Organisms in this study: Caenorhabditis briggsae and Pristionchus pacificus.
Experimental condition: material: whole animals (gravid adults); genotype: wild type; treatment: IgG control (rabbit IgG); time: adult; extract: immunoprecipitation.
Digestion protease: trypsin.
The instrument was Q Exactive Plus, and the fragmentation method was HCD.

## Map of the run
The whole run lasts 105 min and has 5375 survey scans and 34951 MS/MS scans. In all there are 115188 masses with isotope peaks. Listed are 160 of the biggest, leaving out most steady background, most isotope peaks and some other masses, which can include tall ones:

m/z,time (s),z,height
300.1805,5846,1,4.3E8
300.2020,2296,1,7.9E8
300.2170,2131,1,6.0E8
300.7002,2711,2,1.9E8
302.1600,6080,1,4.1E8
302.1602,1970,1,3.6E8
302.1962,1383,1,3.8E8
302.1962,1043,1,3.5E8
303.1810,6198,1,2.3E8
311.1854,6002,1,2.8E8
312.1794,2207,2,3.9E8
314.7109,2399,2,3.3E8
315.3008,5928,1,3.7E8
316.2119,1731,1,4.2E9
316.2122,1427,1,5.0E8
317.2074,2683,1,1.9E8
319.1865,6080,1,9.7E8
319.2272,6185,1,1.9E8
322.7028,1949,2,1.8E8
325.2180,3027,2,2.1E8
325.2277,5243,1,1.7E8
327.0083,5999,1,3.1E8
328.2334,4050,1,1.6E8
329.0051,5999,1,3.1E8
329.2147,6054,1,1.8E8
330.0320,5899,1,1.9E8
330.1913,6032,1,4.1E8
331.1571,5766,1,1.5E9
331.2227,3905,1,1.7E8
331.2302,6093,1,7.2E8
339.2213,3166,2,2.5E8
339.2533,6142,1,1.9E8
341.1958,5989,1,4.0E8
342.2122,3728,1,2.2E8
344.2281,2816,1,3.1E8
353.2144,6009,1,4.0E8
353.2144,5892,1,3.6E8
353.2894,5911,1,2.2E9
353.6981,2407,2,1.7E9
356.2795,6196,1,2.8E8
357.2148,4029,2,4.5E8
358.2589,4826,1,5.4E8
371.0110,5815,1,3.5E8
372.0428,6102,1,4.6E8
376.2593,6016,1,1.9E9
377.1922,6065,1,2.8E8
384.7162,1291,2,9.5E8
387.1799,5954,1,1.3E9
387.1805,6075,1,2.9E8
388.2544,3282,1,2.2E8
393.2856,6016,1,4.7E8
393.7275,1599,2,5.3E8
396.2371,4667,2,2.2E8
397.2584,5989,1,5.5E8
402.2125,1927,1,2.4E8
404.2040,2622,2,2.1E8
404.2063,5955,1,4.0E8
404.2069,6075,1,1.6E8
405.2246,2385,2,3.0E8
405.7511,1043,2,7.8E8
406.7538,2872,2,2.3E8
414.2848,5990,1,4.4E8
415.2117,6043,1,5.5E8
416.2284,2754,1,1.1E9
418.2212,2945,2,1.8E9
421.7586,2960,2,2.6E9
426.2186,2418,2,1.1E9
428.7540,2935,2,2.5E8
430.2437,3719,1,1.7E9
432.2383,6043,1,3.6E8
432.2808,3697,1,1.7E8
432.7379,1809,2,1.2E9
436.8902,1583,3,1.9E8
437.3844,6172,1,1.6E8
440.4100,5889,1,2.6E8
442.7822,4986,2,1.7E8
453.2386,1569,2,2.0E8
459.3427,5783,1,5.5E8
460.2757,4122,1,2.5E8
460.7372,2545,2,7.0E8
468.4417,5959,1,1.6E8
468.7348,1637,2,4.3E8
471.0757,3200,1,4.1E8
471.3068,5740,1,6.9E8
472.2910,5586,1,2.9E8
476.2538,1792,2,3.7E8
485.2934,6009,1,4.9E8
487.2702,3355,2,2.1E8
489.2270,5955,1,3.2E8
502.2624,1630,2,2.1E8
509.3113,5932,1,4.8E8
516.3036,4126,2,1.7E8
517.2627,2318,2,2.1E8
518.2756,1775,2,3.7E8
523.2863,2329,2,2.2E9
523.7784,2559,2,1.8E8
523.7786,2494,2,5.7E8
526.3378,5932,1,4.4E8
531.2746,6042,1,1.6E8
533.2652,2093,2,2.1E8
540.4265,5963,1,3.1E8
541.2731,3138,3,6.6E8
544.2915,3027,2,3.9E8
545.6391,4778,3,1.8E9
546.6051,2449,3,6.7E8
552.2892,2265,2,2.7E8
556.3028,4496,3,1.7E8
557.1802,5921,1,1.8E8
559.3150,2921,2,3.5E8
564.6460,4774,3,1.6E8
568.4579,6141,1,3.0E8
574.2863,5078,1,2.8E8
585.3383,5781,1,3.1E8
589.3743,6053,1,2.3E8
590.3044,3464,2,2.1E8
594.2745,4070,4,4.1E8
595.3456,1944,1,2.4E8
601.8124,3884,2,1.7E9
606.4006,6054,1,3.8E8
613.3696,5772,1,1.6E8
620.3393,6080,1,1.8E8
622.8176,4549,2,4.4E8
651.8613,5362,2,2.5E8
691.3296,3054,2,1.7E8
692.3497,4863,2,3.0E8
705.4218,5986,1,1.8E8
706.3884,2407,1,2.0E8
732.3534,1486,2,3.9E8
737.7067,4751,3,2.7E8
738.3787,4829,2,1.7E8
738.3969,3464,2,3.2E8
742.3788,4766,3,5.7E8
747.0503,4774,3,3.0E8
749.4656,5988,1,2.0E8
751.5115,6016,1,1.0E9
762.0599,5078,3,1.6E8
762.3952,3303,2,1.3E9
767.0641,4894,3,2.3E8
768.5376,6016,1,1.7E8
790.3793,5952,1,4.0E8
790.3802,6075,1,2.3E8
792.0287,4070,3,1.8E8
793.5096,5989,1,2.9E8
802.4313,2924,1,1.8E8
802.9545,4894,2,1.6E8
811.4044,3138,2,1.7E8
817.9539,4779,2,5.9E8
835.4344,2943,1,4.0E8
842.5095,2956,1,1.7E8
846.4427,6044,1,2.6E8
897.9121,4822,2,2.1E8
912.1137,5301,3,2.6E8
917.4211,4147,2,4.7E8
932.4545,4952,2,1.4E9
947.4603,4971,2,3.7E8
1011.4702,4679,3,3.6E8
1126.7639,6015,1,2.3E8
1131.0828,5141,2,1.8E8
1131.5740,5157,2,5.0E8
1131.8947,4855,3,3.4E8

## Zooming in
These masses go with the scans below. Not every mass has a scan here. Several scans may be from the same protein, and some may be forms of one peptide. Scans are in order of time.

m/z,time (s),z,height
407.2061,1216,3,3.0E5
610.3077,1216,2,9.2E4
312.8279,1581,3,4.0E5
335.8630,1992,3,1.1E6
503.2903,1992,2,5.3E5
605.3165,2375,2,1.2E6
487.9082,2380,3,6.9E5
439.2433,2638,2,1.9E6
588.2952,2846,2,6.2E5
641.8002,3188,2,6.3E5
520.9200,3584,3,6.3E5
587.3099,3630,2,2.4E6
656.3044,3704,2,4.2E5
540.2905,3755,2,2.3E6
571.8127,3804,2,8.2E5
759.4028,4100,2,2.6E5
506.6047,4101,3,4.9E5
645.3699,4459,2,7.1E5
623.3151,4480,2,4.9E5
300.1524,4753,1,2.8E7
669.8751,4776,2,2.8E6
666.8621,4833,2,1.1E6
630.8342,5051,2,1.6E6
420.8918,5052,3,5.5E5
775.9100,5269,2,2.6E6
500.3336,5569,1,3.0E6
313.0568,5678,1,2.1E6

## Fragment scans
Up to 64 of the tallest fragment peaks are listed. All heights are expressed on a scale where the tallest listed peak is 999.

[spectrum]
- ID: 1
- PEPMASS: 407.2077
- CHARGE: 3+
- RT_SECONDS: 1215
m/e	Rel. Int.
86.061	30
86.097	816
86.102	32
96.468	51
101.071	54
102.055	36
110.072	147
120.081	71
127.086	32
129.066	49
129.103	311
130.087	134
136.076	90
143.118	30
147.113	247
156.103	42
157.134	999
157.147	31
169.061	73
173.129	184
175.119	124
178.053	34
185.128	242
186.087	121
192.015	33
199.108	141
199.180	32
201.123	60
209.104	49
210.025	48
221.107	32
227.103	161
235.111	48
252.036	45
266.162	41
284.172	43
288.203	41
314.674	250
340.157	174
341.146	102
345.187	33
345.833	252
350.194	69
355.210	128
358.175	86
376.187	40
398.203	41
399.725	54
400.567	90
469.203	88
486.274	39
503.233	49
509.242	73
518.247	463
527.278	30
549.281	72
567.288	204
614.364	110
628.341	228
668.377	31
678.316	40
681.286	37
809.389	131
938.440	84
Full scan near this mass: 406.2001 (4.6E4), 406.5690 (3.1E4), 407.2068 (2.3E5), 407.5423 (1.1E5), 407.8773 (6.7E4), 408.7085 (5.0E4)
Suggested sequence: AIPENQPDAHK
Confidence: probable, 95%
Also possible: nothing close
Protein: maleylacetoacetate isomerase (WBGene00117313, A0A2A6BLZ7, Pristionchus pacificus)
Peak labels: a2 = 157.134; Imm-L/I = 86.097; y9++ = 518.247; y1-H2O = 129.103; y9+++ = 345.833; y1 = 147.113; b2 = 185.128; y5 = 567.288; internal-PE = 227.103; Imm-H = 110.072; internal-PE-CO = 199.108; y1-NH3 = 130.087; y7 = 809.389; y3 = 355.210; internal-PEN = 341.146; internal-PENQ = 469.203; y8 = 938.440; y9-H2O++ = 509.242; y5-H2O = 549.281; Imm-Q = 101.071; internal-AH = 209.104; y2 = 284.172; y2-H2O = 266.162; y6-NH3 = 678.316; internal-PENQPD = 681.286; Imm-E = 102.055

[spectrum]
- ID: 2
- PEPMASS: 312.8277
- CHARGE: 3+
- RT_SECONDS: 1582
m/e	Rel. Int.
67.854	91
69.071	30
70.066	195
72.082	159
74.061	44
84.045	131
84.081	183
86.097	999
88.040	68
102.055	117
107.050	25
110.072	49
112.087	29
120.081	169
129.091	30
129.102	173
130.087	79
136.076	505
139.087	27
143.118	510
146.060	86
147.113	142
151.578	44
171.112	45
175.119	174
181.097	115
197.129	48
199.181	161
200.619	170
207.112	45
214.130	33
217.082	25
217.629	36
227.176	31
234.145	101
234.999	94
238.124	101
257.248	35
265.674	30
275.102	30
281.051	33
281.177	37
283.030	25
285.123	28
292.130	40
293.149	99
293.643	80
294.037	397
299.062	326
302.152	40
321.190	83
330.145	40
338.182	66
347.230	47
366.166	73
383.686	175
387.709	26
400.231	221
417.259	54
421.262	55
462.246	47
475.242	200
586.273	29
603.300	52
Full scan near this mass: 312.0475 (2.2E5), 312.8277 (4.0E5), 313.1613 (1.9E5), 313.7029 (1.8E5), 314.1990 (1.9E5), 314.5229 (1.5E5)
Suggested sequence: GLYQHYR
Confidence: likely, 80%
Also possible: nothing close
Protein: Dynamin-like GTPase OPA1, mitochondrial (WBGene00093685, A0A2A6CWW0, Pristionchus pacificus), if the peptide is right
Peak labels: Imm-L/I = 86.097; a2 = 143.118; Imm-Y = 136.076; y3 = 475.242; y5++ = 383.686; y1 = 175.119; Imm-Q-NH3 = 84.045; y3++ = 238.124; y4-NH3++ = 293.643; y2 = 338.182; y4 = 603.300; Imm-H = 110.072; b2 = 171.112; y4++ = 302.152; internal-YQ = 292.130; Imm-R-NH3 = 112.087; y4-NH3 = 586.273

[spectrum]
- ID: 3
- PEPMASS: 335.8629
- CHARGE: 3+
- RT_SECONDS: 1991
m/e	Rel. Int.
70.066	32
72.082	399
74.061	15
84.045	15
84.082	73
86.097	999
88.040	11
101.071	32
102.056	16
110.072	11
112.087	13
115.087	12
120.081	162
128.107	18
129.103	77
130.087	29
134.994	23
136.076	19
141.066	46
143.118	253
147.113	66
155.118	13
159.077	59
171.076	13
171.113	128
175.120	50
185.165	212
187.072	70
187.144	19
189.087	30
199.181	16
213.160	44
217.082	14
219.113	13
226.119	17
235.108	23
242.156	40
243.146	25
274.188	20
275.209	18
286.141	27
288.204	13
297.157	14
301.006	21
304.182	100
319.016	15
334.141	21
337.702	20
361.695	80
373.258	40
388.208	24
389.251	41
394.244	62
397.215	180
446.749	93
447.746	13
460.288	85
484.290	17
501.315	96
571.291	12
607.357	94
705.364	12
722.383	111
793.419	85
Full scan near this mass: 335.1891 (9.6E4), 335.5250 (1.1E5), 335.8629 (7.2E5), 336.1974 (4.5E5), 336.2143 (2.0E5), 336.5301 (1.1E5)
Suggested sequence: IVADFANKK
Confidence: confident, 99%
Also possible: nothing close
Protein: Dynamin-like GTPase OPA1, mitochondrial (WBGene00093685, A0A2A6CWW0, Pristionchus pacificus)
Peak labels: Imm-L/I = 86.097; Imm-V = 72.082; internal-VA-CO = 143.118; a2 = 185.165; y7++ = 397.215; Imm-F = 120.081; internal-VA = 171.113; y6 = 722.383; y5++ = 304.182; y5 = 607.357; y8++ = 446.749; y4 = 460.288; y7 = 793.419; y6++ = 361.695; y1-H2O = 129.103; Imm-K-NH3 = 84.082; internal-AD = 187.072; y1 = 147.113; internal-AD-CO = 159.077; b2 = 213.160; y3 = 389.251; y1-NH3 = 130.087; internal-VAD = 286.141; internal-NK = 243.146; y7-H2O++ = 388.208; internal-ADF = 334.141; y2 = 275.209; y1++ = 74.061; internal-FA = 219.113; y6-NH3 = 705.364; Imm-D = 88.040

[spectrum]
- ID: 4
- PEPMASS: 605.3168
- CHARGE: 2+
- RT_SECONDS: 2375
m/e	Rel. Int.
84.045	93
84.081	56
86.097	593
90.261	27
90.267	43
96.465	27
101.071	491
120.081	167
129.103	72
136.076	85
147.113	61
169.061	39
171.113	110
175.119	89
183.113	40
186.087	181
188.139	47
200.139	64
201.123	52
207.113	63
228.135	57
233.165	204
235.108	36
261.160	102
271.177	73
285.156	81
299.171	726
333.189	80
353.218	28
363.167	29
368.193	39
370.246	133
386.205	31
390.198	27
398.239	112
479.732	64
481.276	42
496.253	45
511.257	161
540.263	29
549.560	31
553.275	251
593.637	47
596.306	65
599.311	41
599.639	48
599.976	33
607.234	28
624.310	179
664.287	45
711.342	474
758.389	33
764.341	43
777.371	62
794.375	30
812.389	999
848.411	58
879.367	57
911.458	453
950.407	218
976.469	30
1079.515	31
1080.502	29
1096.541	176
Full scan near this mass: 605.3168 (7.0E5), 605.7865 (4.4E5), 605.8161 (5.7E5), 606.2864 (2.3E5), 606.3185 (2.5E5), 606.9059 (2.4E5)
Suggested sequence: IGQVTSAGYSAR
Confidence: confident, 99%
Also possible: nothing close
Protein: FAD dependent oxidoreductase (WBGene00304846, A0A8R1Z4D7, Pristionchus pacificus)
Peak labels: y8 = 812.389; b3 = 299.171; Imm-L/I = 86.097; Imm-Q = 101.071; y7 = 711.342; y9 = 911.458; y5 = 553.275; internal-GQ = 186.087; y6 = 624.310; y11 = 1096.541; y10-H2O++ = 511.257; a4 = 370.246; b4 = 398.239; b2 = 171.113; Imm-Q-NH3 = 84.045; y1 = 175.119; Imm-Y = 136.076; internal-GQV = 285.156; y3 = 333.189; a3 = 271.177; precursor-H2O++ = 596.306; internal-QV-CO = 200.139; internal-QV = 228.135; internal-VT = 201.123; y4 = 496.253; b5-H2O = 481.276; internal-VT-H2O = 183.113; internal-GQVT = 386.205; y11-NH3 = 1079.515; y8-H2O = 794.375; y11-NH3++ = 540.263
Further peaks fit a co-eluting peptide: AYQALTDDASR (2+), giving b2 = 235.108; b3 = 363.167; y6 = 664.287; y7 = 777.371; y8 = 848.411; y9 = 976.469

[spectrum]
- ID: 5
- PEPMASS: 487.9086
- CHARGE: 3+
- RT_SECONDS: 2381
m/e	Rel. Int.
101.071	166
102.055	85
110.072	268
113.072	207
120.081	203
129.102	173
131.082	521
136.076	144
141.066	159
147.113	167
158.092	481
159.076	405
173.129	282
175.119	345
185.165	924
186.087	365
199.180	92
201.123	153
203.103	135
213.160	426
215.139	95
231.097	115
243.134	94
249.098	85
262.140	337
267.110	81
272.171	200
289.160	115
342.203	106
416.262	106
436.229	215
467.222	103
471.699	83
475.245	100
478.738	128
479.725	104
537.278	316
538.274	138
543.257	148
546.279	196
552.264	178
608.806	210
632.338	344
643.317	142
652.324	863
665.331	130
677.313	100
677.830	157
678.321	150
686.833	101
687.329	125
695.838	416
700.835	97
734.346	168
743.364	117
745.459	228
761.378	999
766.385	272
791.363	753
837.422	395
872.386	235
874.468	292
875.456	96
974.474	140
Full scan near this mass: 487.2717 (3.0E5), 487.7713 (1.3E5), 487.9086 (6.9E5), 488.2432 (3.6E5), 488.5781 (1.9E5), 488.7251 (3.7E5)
Suggested sequence: ASSIEHATQTFNR
Confidence: confident, 99%
Also possible: nothing close
Protein: FAD dependent oxidoreductase (WBGene00304846, A0A8R1Z4D7, Pristionchus pacificus)
Peak labels: y11++ = 652.324; a2 = 131.082; y1-NH3 = 158.092; y12++ = 695.838; b2 = 159.076; y7 = 837.422; y1 = 175.119; y4 = 537.278; internal-SI-CO = 173.129; y6 = 766.385; Imm-H = 110.072; y3 = 436.229; y10++ = 608.806; Imm-F = 120.081; y9++ = 552.264; Imm-Q = 101.071; b2-H2O = 141.066; internal-SI = 201.123; b7-H2O = 678.321; y9-H2O++ = 543.257; y11-H2O++ = 643.317; y8 = 974.474; y5 = 665.331; y8-H2O++ = 478.738; y12-NH3++ = 687.329; y2 = 289.160; internal-SIEH = 467.222; y12-H2O++ = 686.833; internal-IE-CO = 215.139; internal-IE = 243.134; Imm-E = 102.055; internal-EH-H2O = 249.098; internal-EH = 267.110

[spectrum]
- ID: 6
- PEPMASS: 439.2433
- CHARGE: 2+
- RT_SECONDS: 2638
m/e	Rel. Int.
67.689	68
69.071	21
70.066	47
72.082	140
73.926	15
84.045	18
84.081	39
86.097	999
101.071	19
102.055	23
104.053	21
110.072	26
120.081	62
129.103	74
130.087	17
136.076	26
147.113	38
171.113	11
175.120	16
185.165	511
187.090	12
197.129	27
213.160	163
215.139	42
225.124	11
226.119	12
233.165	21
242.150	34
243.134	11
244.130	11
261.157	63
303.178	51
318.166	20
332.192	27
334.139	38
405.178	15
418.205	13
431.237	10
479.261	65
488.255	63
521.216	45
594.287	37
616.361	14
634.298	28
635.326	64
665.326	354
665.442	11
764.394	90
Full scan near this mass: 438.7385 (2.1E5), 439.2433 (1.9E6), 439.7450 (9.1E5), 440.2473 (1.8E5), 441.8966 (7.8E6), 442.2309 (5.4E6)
Relative to scan 3, the neutral mass is about 128.09 Da lighter. The peaks in common include scan 3's b2 and y1. Moved by the same mass: that scan's y3 to 261.157 (y2 here), y4 to 332.192 (y3 here), y5 to 479.261 (y4 here), y6 to 594.287 (y5 here), y7 to 665.326 (y6 here).
Suggested sequence: IVADFANK
Confidence: confident, 99%
Also possible: nothing close
Protein: Dynamin-like GTPase OPA1, mitochondrial (WBGene00093685, A0A2A6CWW0, Pristionchus pacificus)
Peak labels: Imm-L/I = 86.097; a2 = 185.165; y6 = 665.326; b2 = 213.160; Imm-V = 72.082; y7 = 764.394; y1-H2O = 129.103; y4 = 479.261; y2 = 261.157; Imm-F = 120.081; Imm-K-NH3 = 84.081; internal-ADF = 334.139; y1 = 147.113; y5 = 594.287; y3 = 332.192; y1-NH3 = 130.087; internal-ADFA = 405.178; internal-VA = 171.113; y2-NH3 = 244.130

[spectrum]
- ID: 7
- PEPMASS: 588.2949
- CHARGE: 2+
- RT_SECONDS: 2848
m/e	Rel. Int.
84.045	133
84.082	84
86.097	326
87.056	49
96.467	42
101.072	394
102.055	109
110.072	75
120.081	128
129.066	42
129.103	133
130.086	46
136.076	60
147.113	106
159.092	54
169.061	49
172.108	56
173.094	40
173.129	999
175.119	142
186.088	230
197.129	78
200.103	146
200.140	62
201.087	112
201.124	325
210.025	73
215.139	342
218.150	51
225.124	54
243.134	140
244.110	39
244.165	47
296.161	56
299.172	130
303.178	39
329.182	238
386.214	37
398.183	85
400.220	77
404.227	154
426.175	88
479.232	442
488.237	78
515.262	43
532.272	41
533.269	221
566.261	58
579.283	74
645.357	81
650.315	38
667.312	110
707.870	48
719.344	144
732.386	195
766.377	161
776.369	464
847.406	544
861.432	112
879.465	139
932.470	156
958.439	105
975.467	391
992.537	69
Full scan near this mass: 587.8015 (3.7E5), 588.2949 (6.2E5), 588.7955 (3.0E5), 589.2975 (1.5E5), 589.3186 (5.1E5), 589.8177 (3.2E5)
Suggested sequence: SIQAGWETQR
Confidence: confident, 99%
Also possible: nothing close
Protein: Dynamin-like GTPase OPA1, mitochondrial (WBGene00093685, A0A2A6CWW0, Pristionchus pacificus)
Peak labels: a2 = 173.129; y7 = 847.406; y6 = 776.369; y8-H2O++ = 479.232; Imm-Q = 101.072; y8 = 975.467; Imm-L/I = 86.097; b2 = 201.124; b3 = 329.182; y4 = 533.269; y3 = 404.227; internal-QA = 200.103; y5 = 719.344; y1 = 175.119; Imm-E-H2O = 84.045; Imm-E = 102.055; y8-NH3 = 958.439; y8++ = 488.237; b4 = 400.220; internal-QA-CO = 172.108; Imm-W = 159.092; y4-H2O = 515.262; internal-AG = 129.066; internal-GW = 244.110; y2 = 303.178; y3-H2O = 386.214

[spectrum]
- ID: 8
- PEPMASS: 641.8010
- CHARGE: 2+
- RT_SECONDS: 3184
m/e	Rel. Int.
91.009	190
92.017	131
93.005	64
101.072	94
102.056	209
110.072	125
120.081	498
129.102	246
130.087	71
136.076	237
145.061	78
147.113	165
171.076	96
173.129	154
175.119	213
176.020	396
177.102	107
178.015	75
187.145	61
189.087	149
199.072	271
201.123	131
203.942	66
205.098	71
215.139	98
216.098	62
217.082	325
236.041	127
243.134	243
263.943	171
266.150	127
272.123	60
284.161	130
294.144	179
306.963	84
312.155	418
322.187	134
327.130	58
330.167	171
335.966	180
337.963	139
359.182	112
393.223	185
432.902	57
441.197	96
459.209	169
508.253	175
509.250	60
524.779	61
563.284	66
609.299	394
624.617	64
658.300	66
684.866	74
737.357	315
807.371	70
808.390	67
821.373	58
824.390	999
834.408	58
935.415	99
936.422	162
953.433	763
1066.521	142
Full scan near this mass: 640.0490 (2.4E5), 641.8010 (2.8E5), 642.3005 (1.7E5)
Suggested sequence: ESIESQTDAFR
Confidence: confident, 99%
Also possible: nothing close
Protein: Dynamin-like GTPase OPA1, mitochondrial (WBGene00093685, A0A2A6CWW0, Pristionchus pacificus)
Peak labels: y7 = 824.390; y8 = 953.433; Imm-F = 120.081; b3-H2O = 312.155; y5 = 609.299; b2 = 217.082; y6 = 737.357; b2-H2O = 199.072; internal-IE = 243.134; y1 = 175.119; a1 = 102.056; y3 = 393.223; y4 = 508.253; b3 = 330.167; b4 = 459.209; internal-SI-CO = 173.129; a2 = 189.087; y9 = 1066.521; y2 = 322.187; internal-SI = 201.123; y8-H2O = 935.415; internal-IE-CO = 215.139; b4-H2O = 441.197; Imm-Q = 101.072; internal-SQ = 216.098

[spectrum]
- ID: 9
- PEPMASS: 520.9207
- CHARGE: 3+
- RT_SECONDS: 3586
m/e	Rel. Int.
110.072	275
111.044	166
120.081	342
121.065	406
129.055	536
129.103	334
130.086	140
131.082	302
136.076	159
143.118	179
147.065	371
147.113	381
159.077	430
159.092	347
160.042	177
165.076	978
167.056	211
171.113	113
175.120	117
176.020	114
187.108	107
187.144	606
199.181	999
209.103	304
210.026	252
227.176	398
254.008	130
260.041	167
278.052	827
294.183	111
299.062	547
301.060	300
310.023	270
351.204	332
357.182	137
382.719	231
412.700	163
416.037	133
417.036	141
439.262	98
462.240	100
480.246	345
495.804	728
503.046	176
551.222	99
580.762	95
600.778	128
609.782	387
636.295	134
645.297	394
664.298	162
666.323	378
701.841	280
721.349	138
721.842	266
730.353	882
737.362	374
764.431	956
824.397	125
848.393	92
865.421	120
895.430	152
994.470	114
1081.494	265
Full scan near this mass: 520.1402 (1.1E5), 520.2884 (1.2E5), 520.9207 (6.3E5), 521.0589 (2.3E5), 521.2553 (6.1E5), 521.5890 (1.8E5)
Suggested sequence: TGIAHSEQAWEGFK
Confidence: confident, 99%
Also possible: nothing close
Protein: MICOS complex subunit (WBGene00276867, A0A2A6D028, Pristionchus pacificus)
Peak labels: y13++ = 730.353; b2 = 159.077; y11++ = 645.297; y10++ = 609.782; y1 = 147.113; y5 = 666.323; y6 = 737.362; Imm-W = 159.092; y4 = 480.246; Imm-F = 120.081; y1-H2O = 129.103; y3 = 351.204; a2 = 131.082; y12++ = 701.841; Imm-H = 110.072; y13-NH3++ = 721.842; b10 = 1081.494; b8++ = 412.700; b9 = 895.430; y1-NH3 = 130.086; y13-H2O++ = 721.349; y11-H2O++ = 636.295; y10-H2O++ = 600.778; b8 = 824.397; y7 = 865.421; y8 = 994.470; y2 = 294.183; b5-H2O = 462.240; y7-NH3 = 848.393

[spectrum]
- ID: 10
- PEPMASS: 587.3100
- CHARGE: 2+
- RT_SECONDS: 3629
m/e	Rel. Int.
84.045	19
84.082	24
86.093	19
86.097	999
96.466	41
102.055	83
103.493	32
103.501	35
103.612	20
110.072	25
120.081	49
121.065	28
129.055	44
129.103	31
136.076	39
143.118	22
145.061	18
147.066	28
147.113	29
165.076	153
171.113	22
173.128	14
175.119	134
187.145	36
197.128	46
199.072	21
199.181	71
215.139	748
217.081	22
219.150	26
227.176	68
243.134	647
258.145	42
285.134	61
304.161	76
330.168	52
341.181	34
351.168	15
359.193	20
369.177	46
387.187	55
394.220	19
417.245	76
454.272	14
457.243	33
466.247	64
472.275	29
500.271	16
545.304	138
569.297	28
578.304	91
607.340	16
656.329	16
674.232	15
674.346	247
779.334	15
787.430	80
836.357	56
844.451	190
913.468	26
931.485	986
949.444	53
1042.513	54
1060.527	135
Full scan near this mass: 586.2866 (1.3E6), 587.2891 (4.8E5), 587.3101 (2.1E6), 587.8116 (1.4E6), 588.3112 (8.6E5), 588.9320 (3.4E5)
Suggested sequence: LESGLEQLER
Confidence: confident, 99%
Also possible: nothing close
Protein: Dynamin-like GTPase OPA1, mitochondrial (WBGene00093685, A0A2A6CWW0, Pristionchus pacificus)
Peak labels: Imm-L/I = 86.097; y8 = 931.485; a2 = 215.139; b2 = 243.134; y5 = 674.346; y7 = 844.451; y4 = 545.304; y9 = 1060.527; y1 = 175.119; precursor-H2O++ = 578.304; Imm-E = 102.055; y6 = 787.430; y2 = 304.161; y3 = 417.245; y8++ = 466.247; b4 = 387.187; y9-H2O = 1042.513; b3 = 330.168; b4-H2O = 369.177; internal-SGL = 258.145; y8-H2O++ = 457.243; a5 = 472.275; y8-H2O = 913.468; internal-GL-CO = 143.118; internal-ES = 217.081; internal-GL = 171.113; internal-ES-H2O = 199.072; a4 = 359.193; Imm-E-H2O = 84.045; y6++ = 394.220; internal-SG = 145.061; b5 = 500.271

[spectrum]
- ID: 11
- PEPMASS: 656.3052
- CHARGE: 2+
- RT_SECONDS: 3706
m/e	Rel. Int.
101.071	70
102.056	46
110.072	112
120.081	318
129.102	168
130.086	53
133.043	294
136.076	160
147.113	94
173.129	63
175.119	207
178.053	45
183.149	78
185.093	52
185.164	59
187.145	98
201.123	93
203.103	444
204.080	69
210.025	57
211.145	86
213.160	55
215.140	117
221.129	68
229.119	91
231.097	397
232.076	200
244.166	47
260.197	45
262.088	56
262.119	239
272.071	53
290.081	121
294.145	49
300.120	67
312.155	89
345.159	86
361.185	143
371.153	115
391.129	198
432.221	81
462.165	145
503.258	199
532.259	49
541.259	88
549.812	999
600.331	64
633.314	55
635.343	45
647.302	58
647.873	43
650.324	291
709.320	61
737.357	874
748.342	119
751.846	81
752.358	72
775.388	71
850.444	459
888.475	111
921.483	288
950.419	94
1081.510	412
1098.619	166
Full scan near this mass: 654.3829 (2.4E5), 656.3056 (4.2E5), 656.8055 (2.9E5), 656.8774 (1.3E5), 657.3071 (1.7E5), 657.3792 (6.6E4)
Suggested sequence: TEC[Carbamidomethyl]ALSFAAGER
Confidence: confident, 99%
Also possible: nothing close
Protein: phosphatidylserine decarboxylase (WBGene00281510, A0A2A6CDP1, Pristionchus pacificus)
Peak labels: y7 = 737.357; y8 = 850.444; a2 = 203.103; y10 = 1081.510; b2 = 231.097; Imm-F = 120.081; Imm-C(cam) = 133.043; y6 = 650.324; y9 = 921.483; y1 = 175.119; internal-C[Carbamidomethyl]A = 232.076; y5 = 503.258; b3 = 391.129; b4 = 462.165; y3 = 361.185; internal-EC[Carbamidomethyl] = 290.081; internal-LS = 201.123; y10++ = 541.259; internal-C[Carbamidomethyl]AL = 345.159; y4 = 432.221; internal-C[Carbamidomethyl]A-CO = 204.080; internal-LS-CO = 173.129; precursor-H2O++ = 647.302; internal-EC[Carbamidomethyl]-CO = 262.088; internal-EC[Carbamidomethyl]-H2O = 272.071; y10-H2O++ = 532.259; Imm-E = 102.056

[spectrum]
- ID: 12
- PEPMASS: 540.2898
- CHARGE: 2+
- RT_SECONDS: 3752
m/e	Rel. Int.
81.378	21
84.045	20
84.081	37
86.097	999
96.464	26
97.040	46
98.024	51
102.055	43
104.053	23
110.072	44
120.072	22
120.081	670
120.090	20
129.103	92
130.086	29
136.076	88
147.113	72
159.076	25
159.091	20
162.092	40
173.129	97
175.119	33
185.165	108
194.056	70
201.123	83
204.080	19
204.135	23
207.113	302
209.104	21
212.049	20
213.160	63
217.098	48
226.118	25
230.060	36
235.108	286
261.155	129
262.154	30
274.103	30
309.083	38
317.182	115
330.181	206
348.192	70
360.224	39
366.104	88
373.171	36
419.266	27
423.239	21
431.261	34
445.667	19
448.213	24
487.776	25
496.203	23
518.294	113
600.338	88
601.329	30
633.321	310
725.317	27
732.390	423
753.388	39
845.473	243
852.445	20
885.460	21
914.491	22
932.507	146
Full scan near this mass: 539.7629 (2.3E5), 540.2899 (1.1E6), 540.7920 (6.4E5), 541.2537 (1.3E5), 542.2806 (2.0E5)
Suggested sequence: FSIVDSAVNK
Confidence: confident, 99%
Also possible: nothing close
Protein: MICOS complex subunit (WBGene00276867, A0A2A6D028, Pristionchus pacificus)
Peak labels: Imm-L/I = 86.097; Imm-F = 120.081; y7 = 732.390; y6 = 633.321; a2 = 207.113; b2 = 235.108; y8 = 845.473; b3-H2O = 330.181; y9 = 932.507; y2 = 261.155; y5 = 518.294; internal-IV-CO = 185.165; internal-SI-CO = 173.129; y1-H2O = 129.103; internal-SI = 201.123; y1 = 147.113; b3 = 348.192; internal-IV = 213.160; b2-H2O = 217.098; y3 = 360.224; Imm-K-NH3 = 84.081; internal-VDSA = 373.171; y4 = 431.261; internal-DSA = 274.103; y1-NH3 = 130.086; internal-SA = 159.076; y9-H2O = 914.491; y8++ = 423.239

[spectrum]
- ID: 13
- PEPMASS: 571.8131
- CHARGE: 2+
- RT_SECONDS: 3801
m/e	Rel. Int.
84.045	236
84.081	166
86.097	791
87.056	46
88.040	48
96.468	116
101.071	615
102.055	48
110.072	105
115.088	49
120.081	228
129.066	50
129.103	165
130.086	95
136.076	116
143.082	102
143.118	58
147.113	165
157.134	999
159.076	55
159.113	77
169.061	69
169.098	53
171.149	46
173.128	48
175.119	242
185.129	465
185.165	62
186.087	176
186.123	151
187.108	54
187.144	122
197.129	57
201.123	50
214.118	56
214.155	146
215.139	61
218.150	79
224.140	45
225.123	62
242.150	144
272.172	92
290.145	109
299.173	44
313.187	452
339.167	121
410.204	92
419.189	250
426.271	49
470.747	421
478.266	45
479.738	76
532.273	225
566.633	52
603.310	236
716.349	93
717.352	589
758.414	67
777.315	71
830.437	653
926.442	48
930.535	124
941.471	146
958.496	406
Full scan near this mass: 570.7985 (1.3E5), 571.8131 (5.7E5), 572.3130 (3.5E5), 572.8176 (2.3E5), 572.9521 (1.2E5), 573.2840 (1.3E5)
Suggested sequence: AIQLNAIEDR
Confidence: confident, 99%
Also possible: nothing close
Protein: Dynamin-like GTPase OPA1, mitochondrial (WBGene00093685, A0A2A6CWW0, Pristionchus pacificus)
Peak labels: a2 = 157.134; Imm-L/I = 86.097; y7 = 830.437; Imm-Q = 101.071; y6 = 717.352; b2 = 185.129; b3 = 313.187; y8-H2O++ = 470.747; y8 = 958.496; y3 = 419.189; y1 = 175.119; y5 = 603.310; Imm-E-H2O = 84.045; y4 = 532.273; internal-NA = 186.087; y8-NH3 = 941.471; internal-IQ-CO = 214.155; internal-IQ = 242.150; y2 = 290.145; b4 = 426.271; Imm-D = 88.040; Imm-E = 102.055; Imm-N = 87.056; internal-LNA = 299.173

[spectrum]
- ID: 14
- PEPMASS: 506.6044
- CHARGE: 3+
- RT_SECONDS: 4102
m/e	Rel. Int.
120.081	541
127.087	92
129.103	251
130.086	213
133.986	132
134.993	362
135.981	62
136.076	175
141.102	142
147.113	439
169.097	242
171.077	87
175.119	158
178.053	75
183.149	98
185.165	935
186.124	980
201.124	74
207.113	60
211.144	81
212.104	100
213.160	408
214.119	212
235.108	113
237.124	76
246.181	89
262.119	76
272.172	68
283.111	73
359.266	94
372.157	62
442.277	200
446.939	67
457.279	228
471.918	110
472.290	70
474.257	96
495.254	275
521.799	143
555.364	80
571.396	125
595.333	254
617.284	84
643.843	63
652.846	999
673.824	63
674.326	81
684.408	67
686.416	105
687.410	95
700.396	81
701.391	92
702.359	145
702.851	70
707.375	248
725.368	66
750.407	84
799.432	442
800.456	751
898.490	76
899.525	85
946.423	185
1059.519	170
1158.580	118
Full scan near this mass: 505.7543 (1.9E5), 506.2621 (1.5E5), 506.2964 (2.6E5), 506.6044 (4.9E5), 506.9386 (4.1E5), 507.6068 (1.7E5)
Suggested sequence: NVDFESRPVDLVK
Confidence: confident, 98%
Also possible: nothing close
Protein: maleylacetoacetate isomerase (WBGene00117313, A0A2A6BLZ7, Pristionchus pacificus)
Peak labels: y11++ = 652.846; a2 = 186.124; Imm-F = 120.081; y1 = 147.113; y10++ = 595.333; y1-H2O = 129.103; y8++ = 457.279; y1-NH3 = 130.086; b2 = 214.119; y9++ = 521.799; y3 = 359.266; y2 = 246.181; y11-H2O++ = 643.843

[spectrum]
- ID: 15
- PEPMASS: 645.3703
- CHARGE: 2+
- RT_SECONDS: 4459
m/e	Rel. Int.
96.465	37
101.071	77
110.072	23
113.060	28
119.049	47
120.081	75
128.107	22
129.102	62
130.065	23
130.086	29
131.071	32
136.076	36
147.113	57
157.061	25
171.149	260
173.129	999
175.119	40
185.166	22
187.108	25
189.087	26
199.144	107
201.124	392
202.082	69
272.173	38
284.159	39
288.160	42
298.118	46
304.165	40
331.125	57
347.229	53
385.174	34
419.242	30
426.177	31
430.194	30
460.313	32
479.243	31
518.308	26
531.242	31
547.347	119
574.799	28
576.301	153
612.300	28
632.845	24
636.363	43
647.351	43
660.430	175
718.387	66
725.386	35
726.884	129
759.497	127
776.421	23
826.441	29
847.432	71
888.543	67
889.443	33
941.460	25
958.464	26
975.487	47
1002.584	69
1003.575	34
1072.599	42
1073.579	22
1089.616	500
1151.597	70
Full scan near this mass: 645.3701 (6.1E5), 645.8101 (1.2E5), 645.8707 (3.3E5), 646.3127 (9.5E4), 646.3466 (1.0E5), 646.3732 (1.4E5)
Suggested sequence: TVSNEVISLTVK
Confidence: confident, 99%
Also possible: nothing close
Protein: Dynamin-like GTPase OPA1, mitochondrial (WBGene00093685, A0A2A6CWW0, Pristionchus pacificus)
Peak labels: a2 = 173.129; y10 = 1089.616; b2 = 201.124; y6 = 660.430; y7 = 759.497; y5 = 547.347; internal-SN = 202.082; y9 = 1002.584; y8 = 888.543; y1-H2O = 129.102; internal-SNE = 331.125; y1 = 147.113; y3 = 347.229; precursor-H2O++ = 636.363; b3 = 288.160; y10-NH3 = 1072.599; b7-H2O = 725.386; b4-NH3 = 385.174; y4 = 460.313; b5 = 531.242; internal-VSNE = 430.194; y1-NH3 = 130.086; b6-H2O = 612.300; internal-VS = 187.108

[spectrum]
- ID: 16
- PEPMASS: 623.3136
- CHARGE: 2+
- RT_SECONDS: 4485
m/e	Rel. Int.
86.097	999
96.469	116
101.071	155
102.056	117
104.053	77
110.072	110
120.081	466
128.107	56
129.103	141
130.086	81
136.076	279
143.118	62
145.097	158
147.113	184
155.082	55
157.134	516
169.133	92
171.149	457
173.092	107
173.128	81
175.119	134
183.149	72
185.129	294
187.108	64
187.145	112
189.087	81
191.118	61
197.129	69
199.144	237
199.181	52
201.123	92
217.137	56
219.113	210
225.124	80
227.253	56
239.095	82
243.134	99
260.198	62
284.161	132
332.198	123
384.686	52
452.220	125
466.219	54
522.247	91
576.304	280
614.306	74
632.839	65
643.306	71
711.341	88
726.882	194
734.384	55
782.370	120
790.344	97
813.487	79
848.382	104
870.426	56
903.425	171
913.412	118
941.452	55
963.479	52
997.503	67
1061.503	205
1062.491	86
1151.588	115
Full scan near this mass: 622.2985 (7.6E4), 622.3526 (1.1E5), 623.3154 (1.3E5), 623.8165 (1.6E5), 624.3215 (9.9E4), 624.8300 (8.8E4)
Suggested sequence: ALGTLM[Oxidation]GFYEK
Confidence: likely, 75%
Also possible: nothing close
Protein: Dynamin-like GTPase OPA1, mitochondrial (WBGene00093685, A0A2A6CWW0, Pristionchus pacificus), if the peptide is right
Peak labels: Imm-L/I = 86.097; a2 = 157.134; Imm-F = 120.081; b2 = 185.129; Imm-Y = 136.076; y9 = 1061.503; y1 = 147.113; y7 = 903.425; y1-H2O = 129.103; y7++ = 452.220; Imm-E = 102.056; y6 = 790.344; y9-H2O++ = 522.247; y1-NH3 = 130.086; Imm-M = 104.053; precursor-H2O++ = 614.306; y5 = 643.306; y9-CH4SO = 997.503

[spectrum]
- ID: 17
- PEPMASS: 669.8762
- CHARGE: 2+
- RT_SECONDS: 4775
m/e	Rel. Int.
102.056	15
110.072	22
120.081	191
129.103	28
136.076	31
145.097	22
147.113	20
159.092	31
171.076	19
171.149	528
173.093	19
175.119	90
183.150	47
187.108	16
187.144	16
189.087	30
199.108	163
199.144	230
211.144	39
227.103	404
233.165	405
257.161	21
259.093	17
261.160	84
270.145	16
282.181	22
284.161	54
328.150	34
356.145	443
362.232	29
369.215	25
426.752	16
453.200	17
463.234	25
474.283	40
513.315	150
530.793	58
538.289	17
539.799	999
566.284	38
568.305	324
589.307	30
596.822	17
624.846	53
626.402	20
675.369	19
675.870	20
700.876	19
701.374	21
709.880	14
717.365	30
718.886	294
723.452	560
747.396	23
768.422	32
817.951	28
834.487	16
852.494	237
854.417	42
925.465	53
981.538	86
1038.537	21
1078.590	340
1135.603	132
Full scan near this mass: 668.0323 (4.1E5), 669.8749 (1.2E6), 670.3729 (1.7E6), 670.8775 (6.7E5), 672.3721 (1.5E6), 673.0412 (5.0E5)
Suggested sequence: FIPEEPLPLQR
Confidence: confident, 99%
Also possible: nothing close
Protein: MICOS complex subunit (WBGene00276867, A0A2A6D028, Pristionchus pacificus)
Peak labels: y9++ = 539.799; y6 = 723.452; internal-PEE = 356.145; a2 = 233.165; internal-PE = 227.103; y9 = 1078.590; y7 = 852.494; Imm-F = 120.081; internal-PE-CO = 199.108; y4 = 513.315; y1 = 175.119; y8 = 981.538; b2 = 261.160; y9-H2O++ = 530.793; internal-IP-CO = 183.150; internal-IP = 211.144; internal-PEEPL = 566.284; y6++ = 362.232; y5 = 626.402; internal-PEEP = 453.200; internal-EE = 259.093; y7-H2O = 834.487; y7++ = 426.752; Imm-E = 102.056

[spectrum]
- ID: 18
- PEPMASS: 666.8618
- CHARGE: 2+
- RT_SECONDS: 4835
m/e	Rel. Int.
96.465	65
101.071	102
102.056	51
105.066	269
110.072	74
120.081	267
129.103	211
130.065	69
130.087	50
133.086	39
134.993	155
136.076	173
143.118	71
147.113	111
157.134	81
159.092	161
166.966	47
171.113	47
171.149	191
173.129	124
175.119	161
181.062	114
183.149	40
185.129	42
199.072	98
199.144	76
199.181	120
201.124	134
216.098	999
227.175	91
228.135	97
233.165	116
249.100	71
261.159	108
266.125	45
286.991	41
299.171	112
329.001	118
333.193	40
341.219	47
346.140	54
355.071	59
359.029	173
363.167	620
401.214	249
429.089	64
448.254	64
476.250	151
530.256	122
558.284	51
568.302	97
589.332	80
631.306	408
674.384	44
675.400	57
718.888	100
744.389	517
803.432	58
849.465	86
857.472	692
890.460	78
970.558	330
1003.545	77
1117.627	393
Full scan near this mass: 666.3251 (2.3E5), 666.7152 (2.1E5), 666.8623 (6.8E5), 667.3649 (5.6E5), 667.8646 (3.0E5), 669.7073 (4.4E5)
Suggested sequence: SQFILLTEPER
Confidence: confident, 99%
Also possible: nothing close
Protein: FAD dependent oxidoreductase (WBGene00304846, A0A8R1Z4D7, Pristionchus pacificus)
Peak labels: b2 = 216.098; y7 = 857.472; b3 = 363.167; y6 = 744.389; y5 = 631.306; y9 = 1117.627; y8 = 970.558; Imm-F = 120.081; y3 = 401.214; y1 = 175.119; b4 = 476.250; y4 = 530.256; internal-IL-CO = 199.181; internal-FI-CO = 233.165; internal-FI = 261.159; Imm-Q = 101.071; b2-NH3 = 199.072; internal-IL = 227.175; b5 = 589.332; a4 = 448.254; b3-NH3 = 346.140; Imm-E = 102.056

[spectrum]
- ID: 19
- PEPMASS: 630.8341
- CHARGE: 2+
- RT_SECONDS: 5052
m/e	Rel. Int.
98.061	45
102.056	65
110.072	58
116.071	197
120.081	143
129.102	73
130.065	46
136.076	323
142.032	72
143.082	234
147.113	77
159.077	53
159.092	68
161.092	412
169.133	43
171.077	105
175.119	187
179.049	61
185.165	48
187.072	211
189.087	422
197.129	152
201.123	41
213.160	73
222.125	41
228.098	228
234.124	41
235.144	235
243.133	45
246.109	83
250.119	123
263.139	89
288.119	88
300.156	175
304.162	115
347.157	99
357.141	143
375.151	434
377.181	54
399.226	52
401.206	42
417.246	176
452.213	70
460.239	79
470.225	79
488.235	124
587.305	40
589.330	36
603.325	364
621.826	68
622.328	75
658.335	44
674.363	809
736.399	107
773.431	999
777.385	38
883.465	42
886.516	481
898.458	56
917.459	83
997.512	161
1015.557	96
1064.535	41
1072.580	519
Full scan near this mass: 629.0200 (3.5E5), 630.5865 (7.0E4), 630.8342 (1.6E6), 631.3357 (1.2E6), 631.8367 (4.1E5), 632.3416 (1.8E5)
Suggested sequence: STGEIVAWLER
Confidence: confident, 99%
Also possible: nothing close
Protein: Dynamin-like GTPase OPA1, mitochondrial (WBGene00093685, A0A2A6CWW0, Pristionchus pacificus)
Peak labels: y6 = 773.431; y5 = 674.363; y9 = 1072.580; y7 = 886.516; b4 = 375.151; b2 = 189.087; a2 = 161.092; y4 = 603.325; b3-H2O = 228.098; internal-GE = 187.072; y1 = 175.119; y3 = 417.246; internal-GEI = 300.156; b4-H2O = 357.141; b5 = 488.235; y2 = 304.162; b2-H2O = 171.077; a4 = 347.157; y8 = 1015.557; internal-TGE = 288.119; b3 = 246.109; b5-H2O = 470.225; a5 = 460.239; precursor-H2O++ isotope = 622.328; internal-IV = 213.160; precursor-H2O++ = 621.826; Imm-W = 159.092; Imm-E = 102.056; internal-TG = 159.077; internal-GEIV = 399.226; internal-IV-CO = 185.165; internal-EI = 243.133; b7 = 658.335; internal-TGEI = 401.206; b6 = 587.305

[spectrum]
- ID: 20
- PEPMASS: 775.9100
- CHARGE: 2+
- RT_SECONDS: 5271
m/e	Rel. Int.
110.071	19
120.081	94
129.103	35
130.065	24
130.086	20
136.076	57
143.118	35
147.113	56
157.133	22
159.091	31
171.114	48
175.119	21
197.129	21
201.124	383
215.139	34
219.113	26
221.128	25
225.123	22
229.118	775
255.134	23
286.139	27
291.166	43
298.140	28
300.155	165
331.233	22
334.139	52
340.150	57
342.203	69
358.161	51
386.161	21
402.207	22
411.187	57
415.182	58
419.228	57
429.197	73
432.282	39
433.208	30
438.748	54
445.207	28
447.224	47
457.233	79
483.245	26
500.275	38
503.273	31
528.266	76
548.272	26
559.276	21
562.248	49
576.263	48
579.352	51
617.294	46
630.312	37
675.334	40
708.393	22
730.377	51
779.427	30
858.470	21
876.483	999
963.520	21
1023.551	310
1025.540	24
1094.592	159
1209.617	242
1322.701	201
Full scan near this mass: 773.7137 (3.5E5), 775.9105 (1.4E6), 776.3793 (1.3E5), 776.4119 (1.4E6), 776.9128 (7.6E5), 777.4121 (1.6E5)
Suggested sequence: VELDAFPAEFTALK
Confidence: confident, 99%
Also possible: nothing close
Protein: Dynamin-like GTPase OPA1, mitochondrial (WBGene00093685, A0A2A6CWW0, Pristionchus pacificus)
Peak labels: y8 = 876.483; b2 = 229.118; a2 = 201.124; y9 = 1023.551; y11 = 1209.617; y12 = 1322.701; internal-LDA = 300.155; y10 = 1094.592; Imm-F = 120.081; b4 = 457.233; b5 = 528.266; internal-ELDA = 429.197; b3 = 342.203; internal-ELD-H2O = 340.150; y1 = 147.113; y8++ = 438.748; internal-DAF = 334.139; internal-ELD = 358.161; y5 = 579.352; internal-LDAF = 447.224; internal-PAEFTA = 617.294; b6 = 675.334; y4 = 432.282; a5 = 500.275; y1-H2O = 129.103; y9-H2O++ = 503.273; y7 = 779.427; internal-PAE = 298.140; internal-FPAE = 445.207; internal-AF = 219.113; y6 = 708.393; y3 = 331.233; y8-H2O = 858.470; y1-NH3 = 130.086

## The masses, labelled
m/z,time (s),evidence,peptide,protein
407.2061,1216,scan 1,AIPENQPDAHK,maleylacetoacetate isomerase (A0A2A6BLZ7)
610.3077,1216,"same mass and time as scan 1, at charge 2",AIPENQPDAHK,maleylacetoacetate isomerase (A0A2A6BLZ7)
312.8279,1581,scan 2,GLYQHYR (uncertain),"Dynamin-like GTPase OPA1, mitochondrial (A0A2A6CWW0), if the peptide is right"
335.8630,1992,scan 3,IVADFANKK,"Dynamin-like GTPase OPA1, mitochondrial (A0A2A6CWW0)"
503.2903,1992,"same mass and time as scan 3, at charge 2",IVADFANKK,"Dynamin-like GTPase OPA1, mitochondrial (A0A2A6CWW0)"
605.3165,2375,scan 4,IGQVTSAGYSAR,FAD dependent oxidoreductase (A0A8R1Z4D7)
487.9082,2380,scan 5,ASSIEHATQTFNR,FAD dependent oxidoreductase (A0A8R1Z4D7)
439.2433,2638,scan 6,IVADFANK,"Dynamin-like GTPase OPA1, mitochondrial (A0A2A6CWW0)"
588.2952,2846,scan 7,SIQAGWETQR,"Dynamin-like GTPase OPA1, mitochondrial (A0A2A6CWW0)"
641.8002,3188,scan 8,ESIESQTDAFR,"Dynamin-like GTPase OPA1, mitochondrial (A0A2A6CWW0)"
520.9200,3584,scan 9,TGIAHSEQAWEGFK,MICOS complex subunit (A0A2A6D028)
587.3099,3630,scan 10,LESGLEQLER,"Dynamin-like GTPase OPA1, mitochondrial (A0A2A6CWW0)"
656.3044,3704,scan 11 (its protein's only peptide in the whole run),TEC[Carbamidomethyl]ALSFAAGER,phosphatidylserine decarboxylase (A0A2A6CDP1) (rests on one peptide)
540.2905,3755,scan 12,FSIVDSAVNK,MICOS complex subunit (A0A2A6D028)
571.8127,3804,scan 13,AIQLNAIEDR,"Dynamin-like GTPase OPA1, mitochondrial (A0A2A6CWW0)"
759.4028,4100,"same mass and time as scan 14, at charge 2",NVDFESRPVDLVK,maleylacetoacetate isomerase (A0A2A6BLZ7)
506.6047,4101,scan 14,NVDFESRPVDLVK,maleylacetoacetate isomerase (A0A2A6BLZ7)
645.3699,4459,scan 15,TVSNEVISLTVK,"Dynamin-like GTPase OPA1, mitochondrial (A0A2A6CWW0)"
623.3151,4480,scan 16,ALGTLM[Oxidation]GFYEK (uncertain),"Dynamin-like GTPase OPA1, mitochondrial (A0A2A6CWW0), if the peptide is right"
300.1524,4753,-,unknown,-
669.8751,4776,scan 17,FIPEEPLPLQR,MICOS complex subunit (A0A2A6D028)
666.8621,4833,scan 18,SQFILLTEPER,FAD dependent oxidoreductase (A0A8R1Z4D7)
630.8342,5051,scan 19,STGEIVAWLER,"Dynamin-like GTPase OPA1, mitochondrial (A0A2A6CWW0)"
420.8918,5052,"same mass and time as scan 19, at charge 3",STGEIVAWLER,"Dynamin-like GTPase OPA1, mitochondrial (A0A2A6CWW0)"
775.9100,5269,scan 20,VELDAFPAEFTALK,"Dynamin-like GTPase OPA1, mitochondrial (A0A2A6CWW0)"
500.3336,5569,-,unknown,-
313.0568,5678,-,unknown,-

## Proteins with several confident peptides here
- Scans 1 and 14: 2 peptides of maleylacetoacetate isomerase (WBGene00117313, A0A2A6BLZ7, Pristionchus pacificus). These scans cover residues 3832-3844 and 4008-4018 of its 4018 residues.
- Scans 3, 6, 7, 8, 10, 13, 15, 19 and 20: 9 peptides of Dynamin-like GTPase OPA1, mitochondrial (WBGene00093685, A0A2A6CWW0, Pristionchus pacificus). These scans cover residues 368-379, 563-573, 688-697, 755-764, 1323-1331, 1380-1393 and 1408-1428 of its 1503 residues. Scans 2 and 16 may belong here too.
- Scans 4, 5 and 18: 3 peptides of FAD dependent oxidoreductase (WBGene00304846, A0A8R1Z4D7, Pristionchus pacificus). These scans cover residues 554-564, 724-736 and 765-776 of its 853 residues.
- Scans 9, 12 and 17: 3 peptides of MICOS complex subunit (WBGene00276867, A0A2A6D028, Pristionchus pacificus). These scans cover residues 226-236, 256-265 and 335-348 of its 368 residues.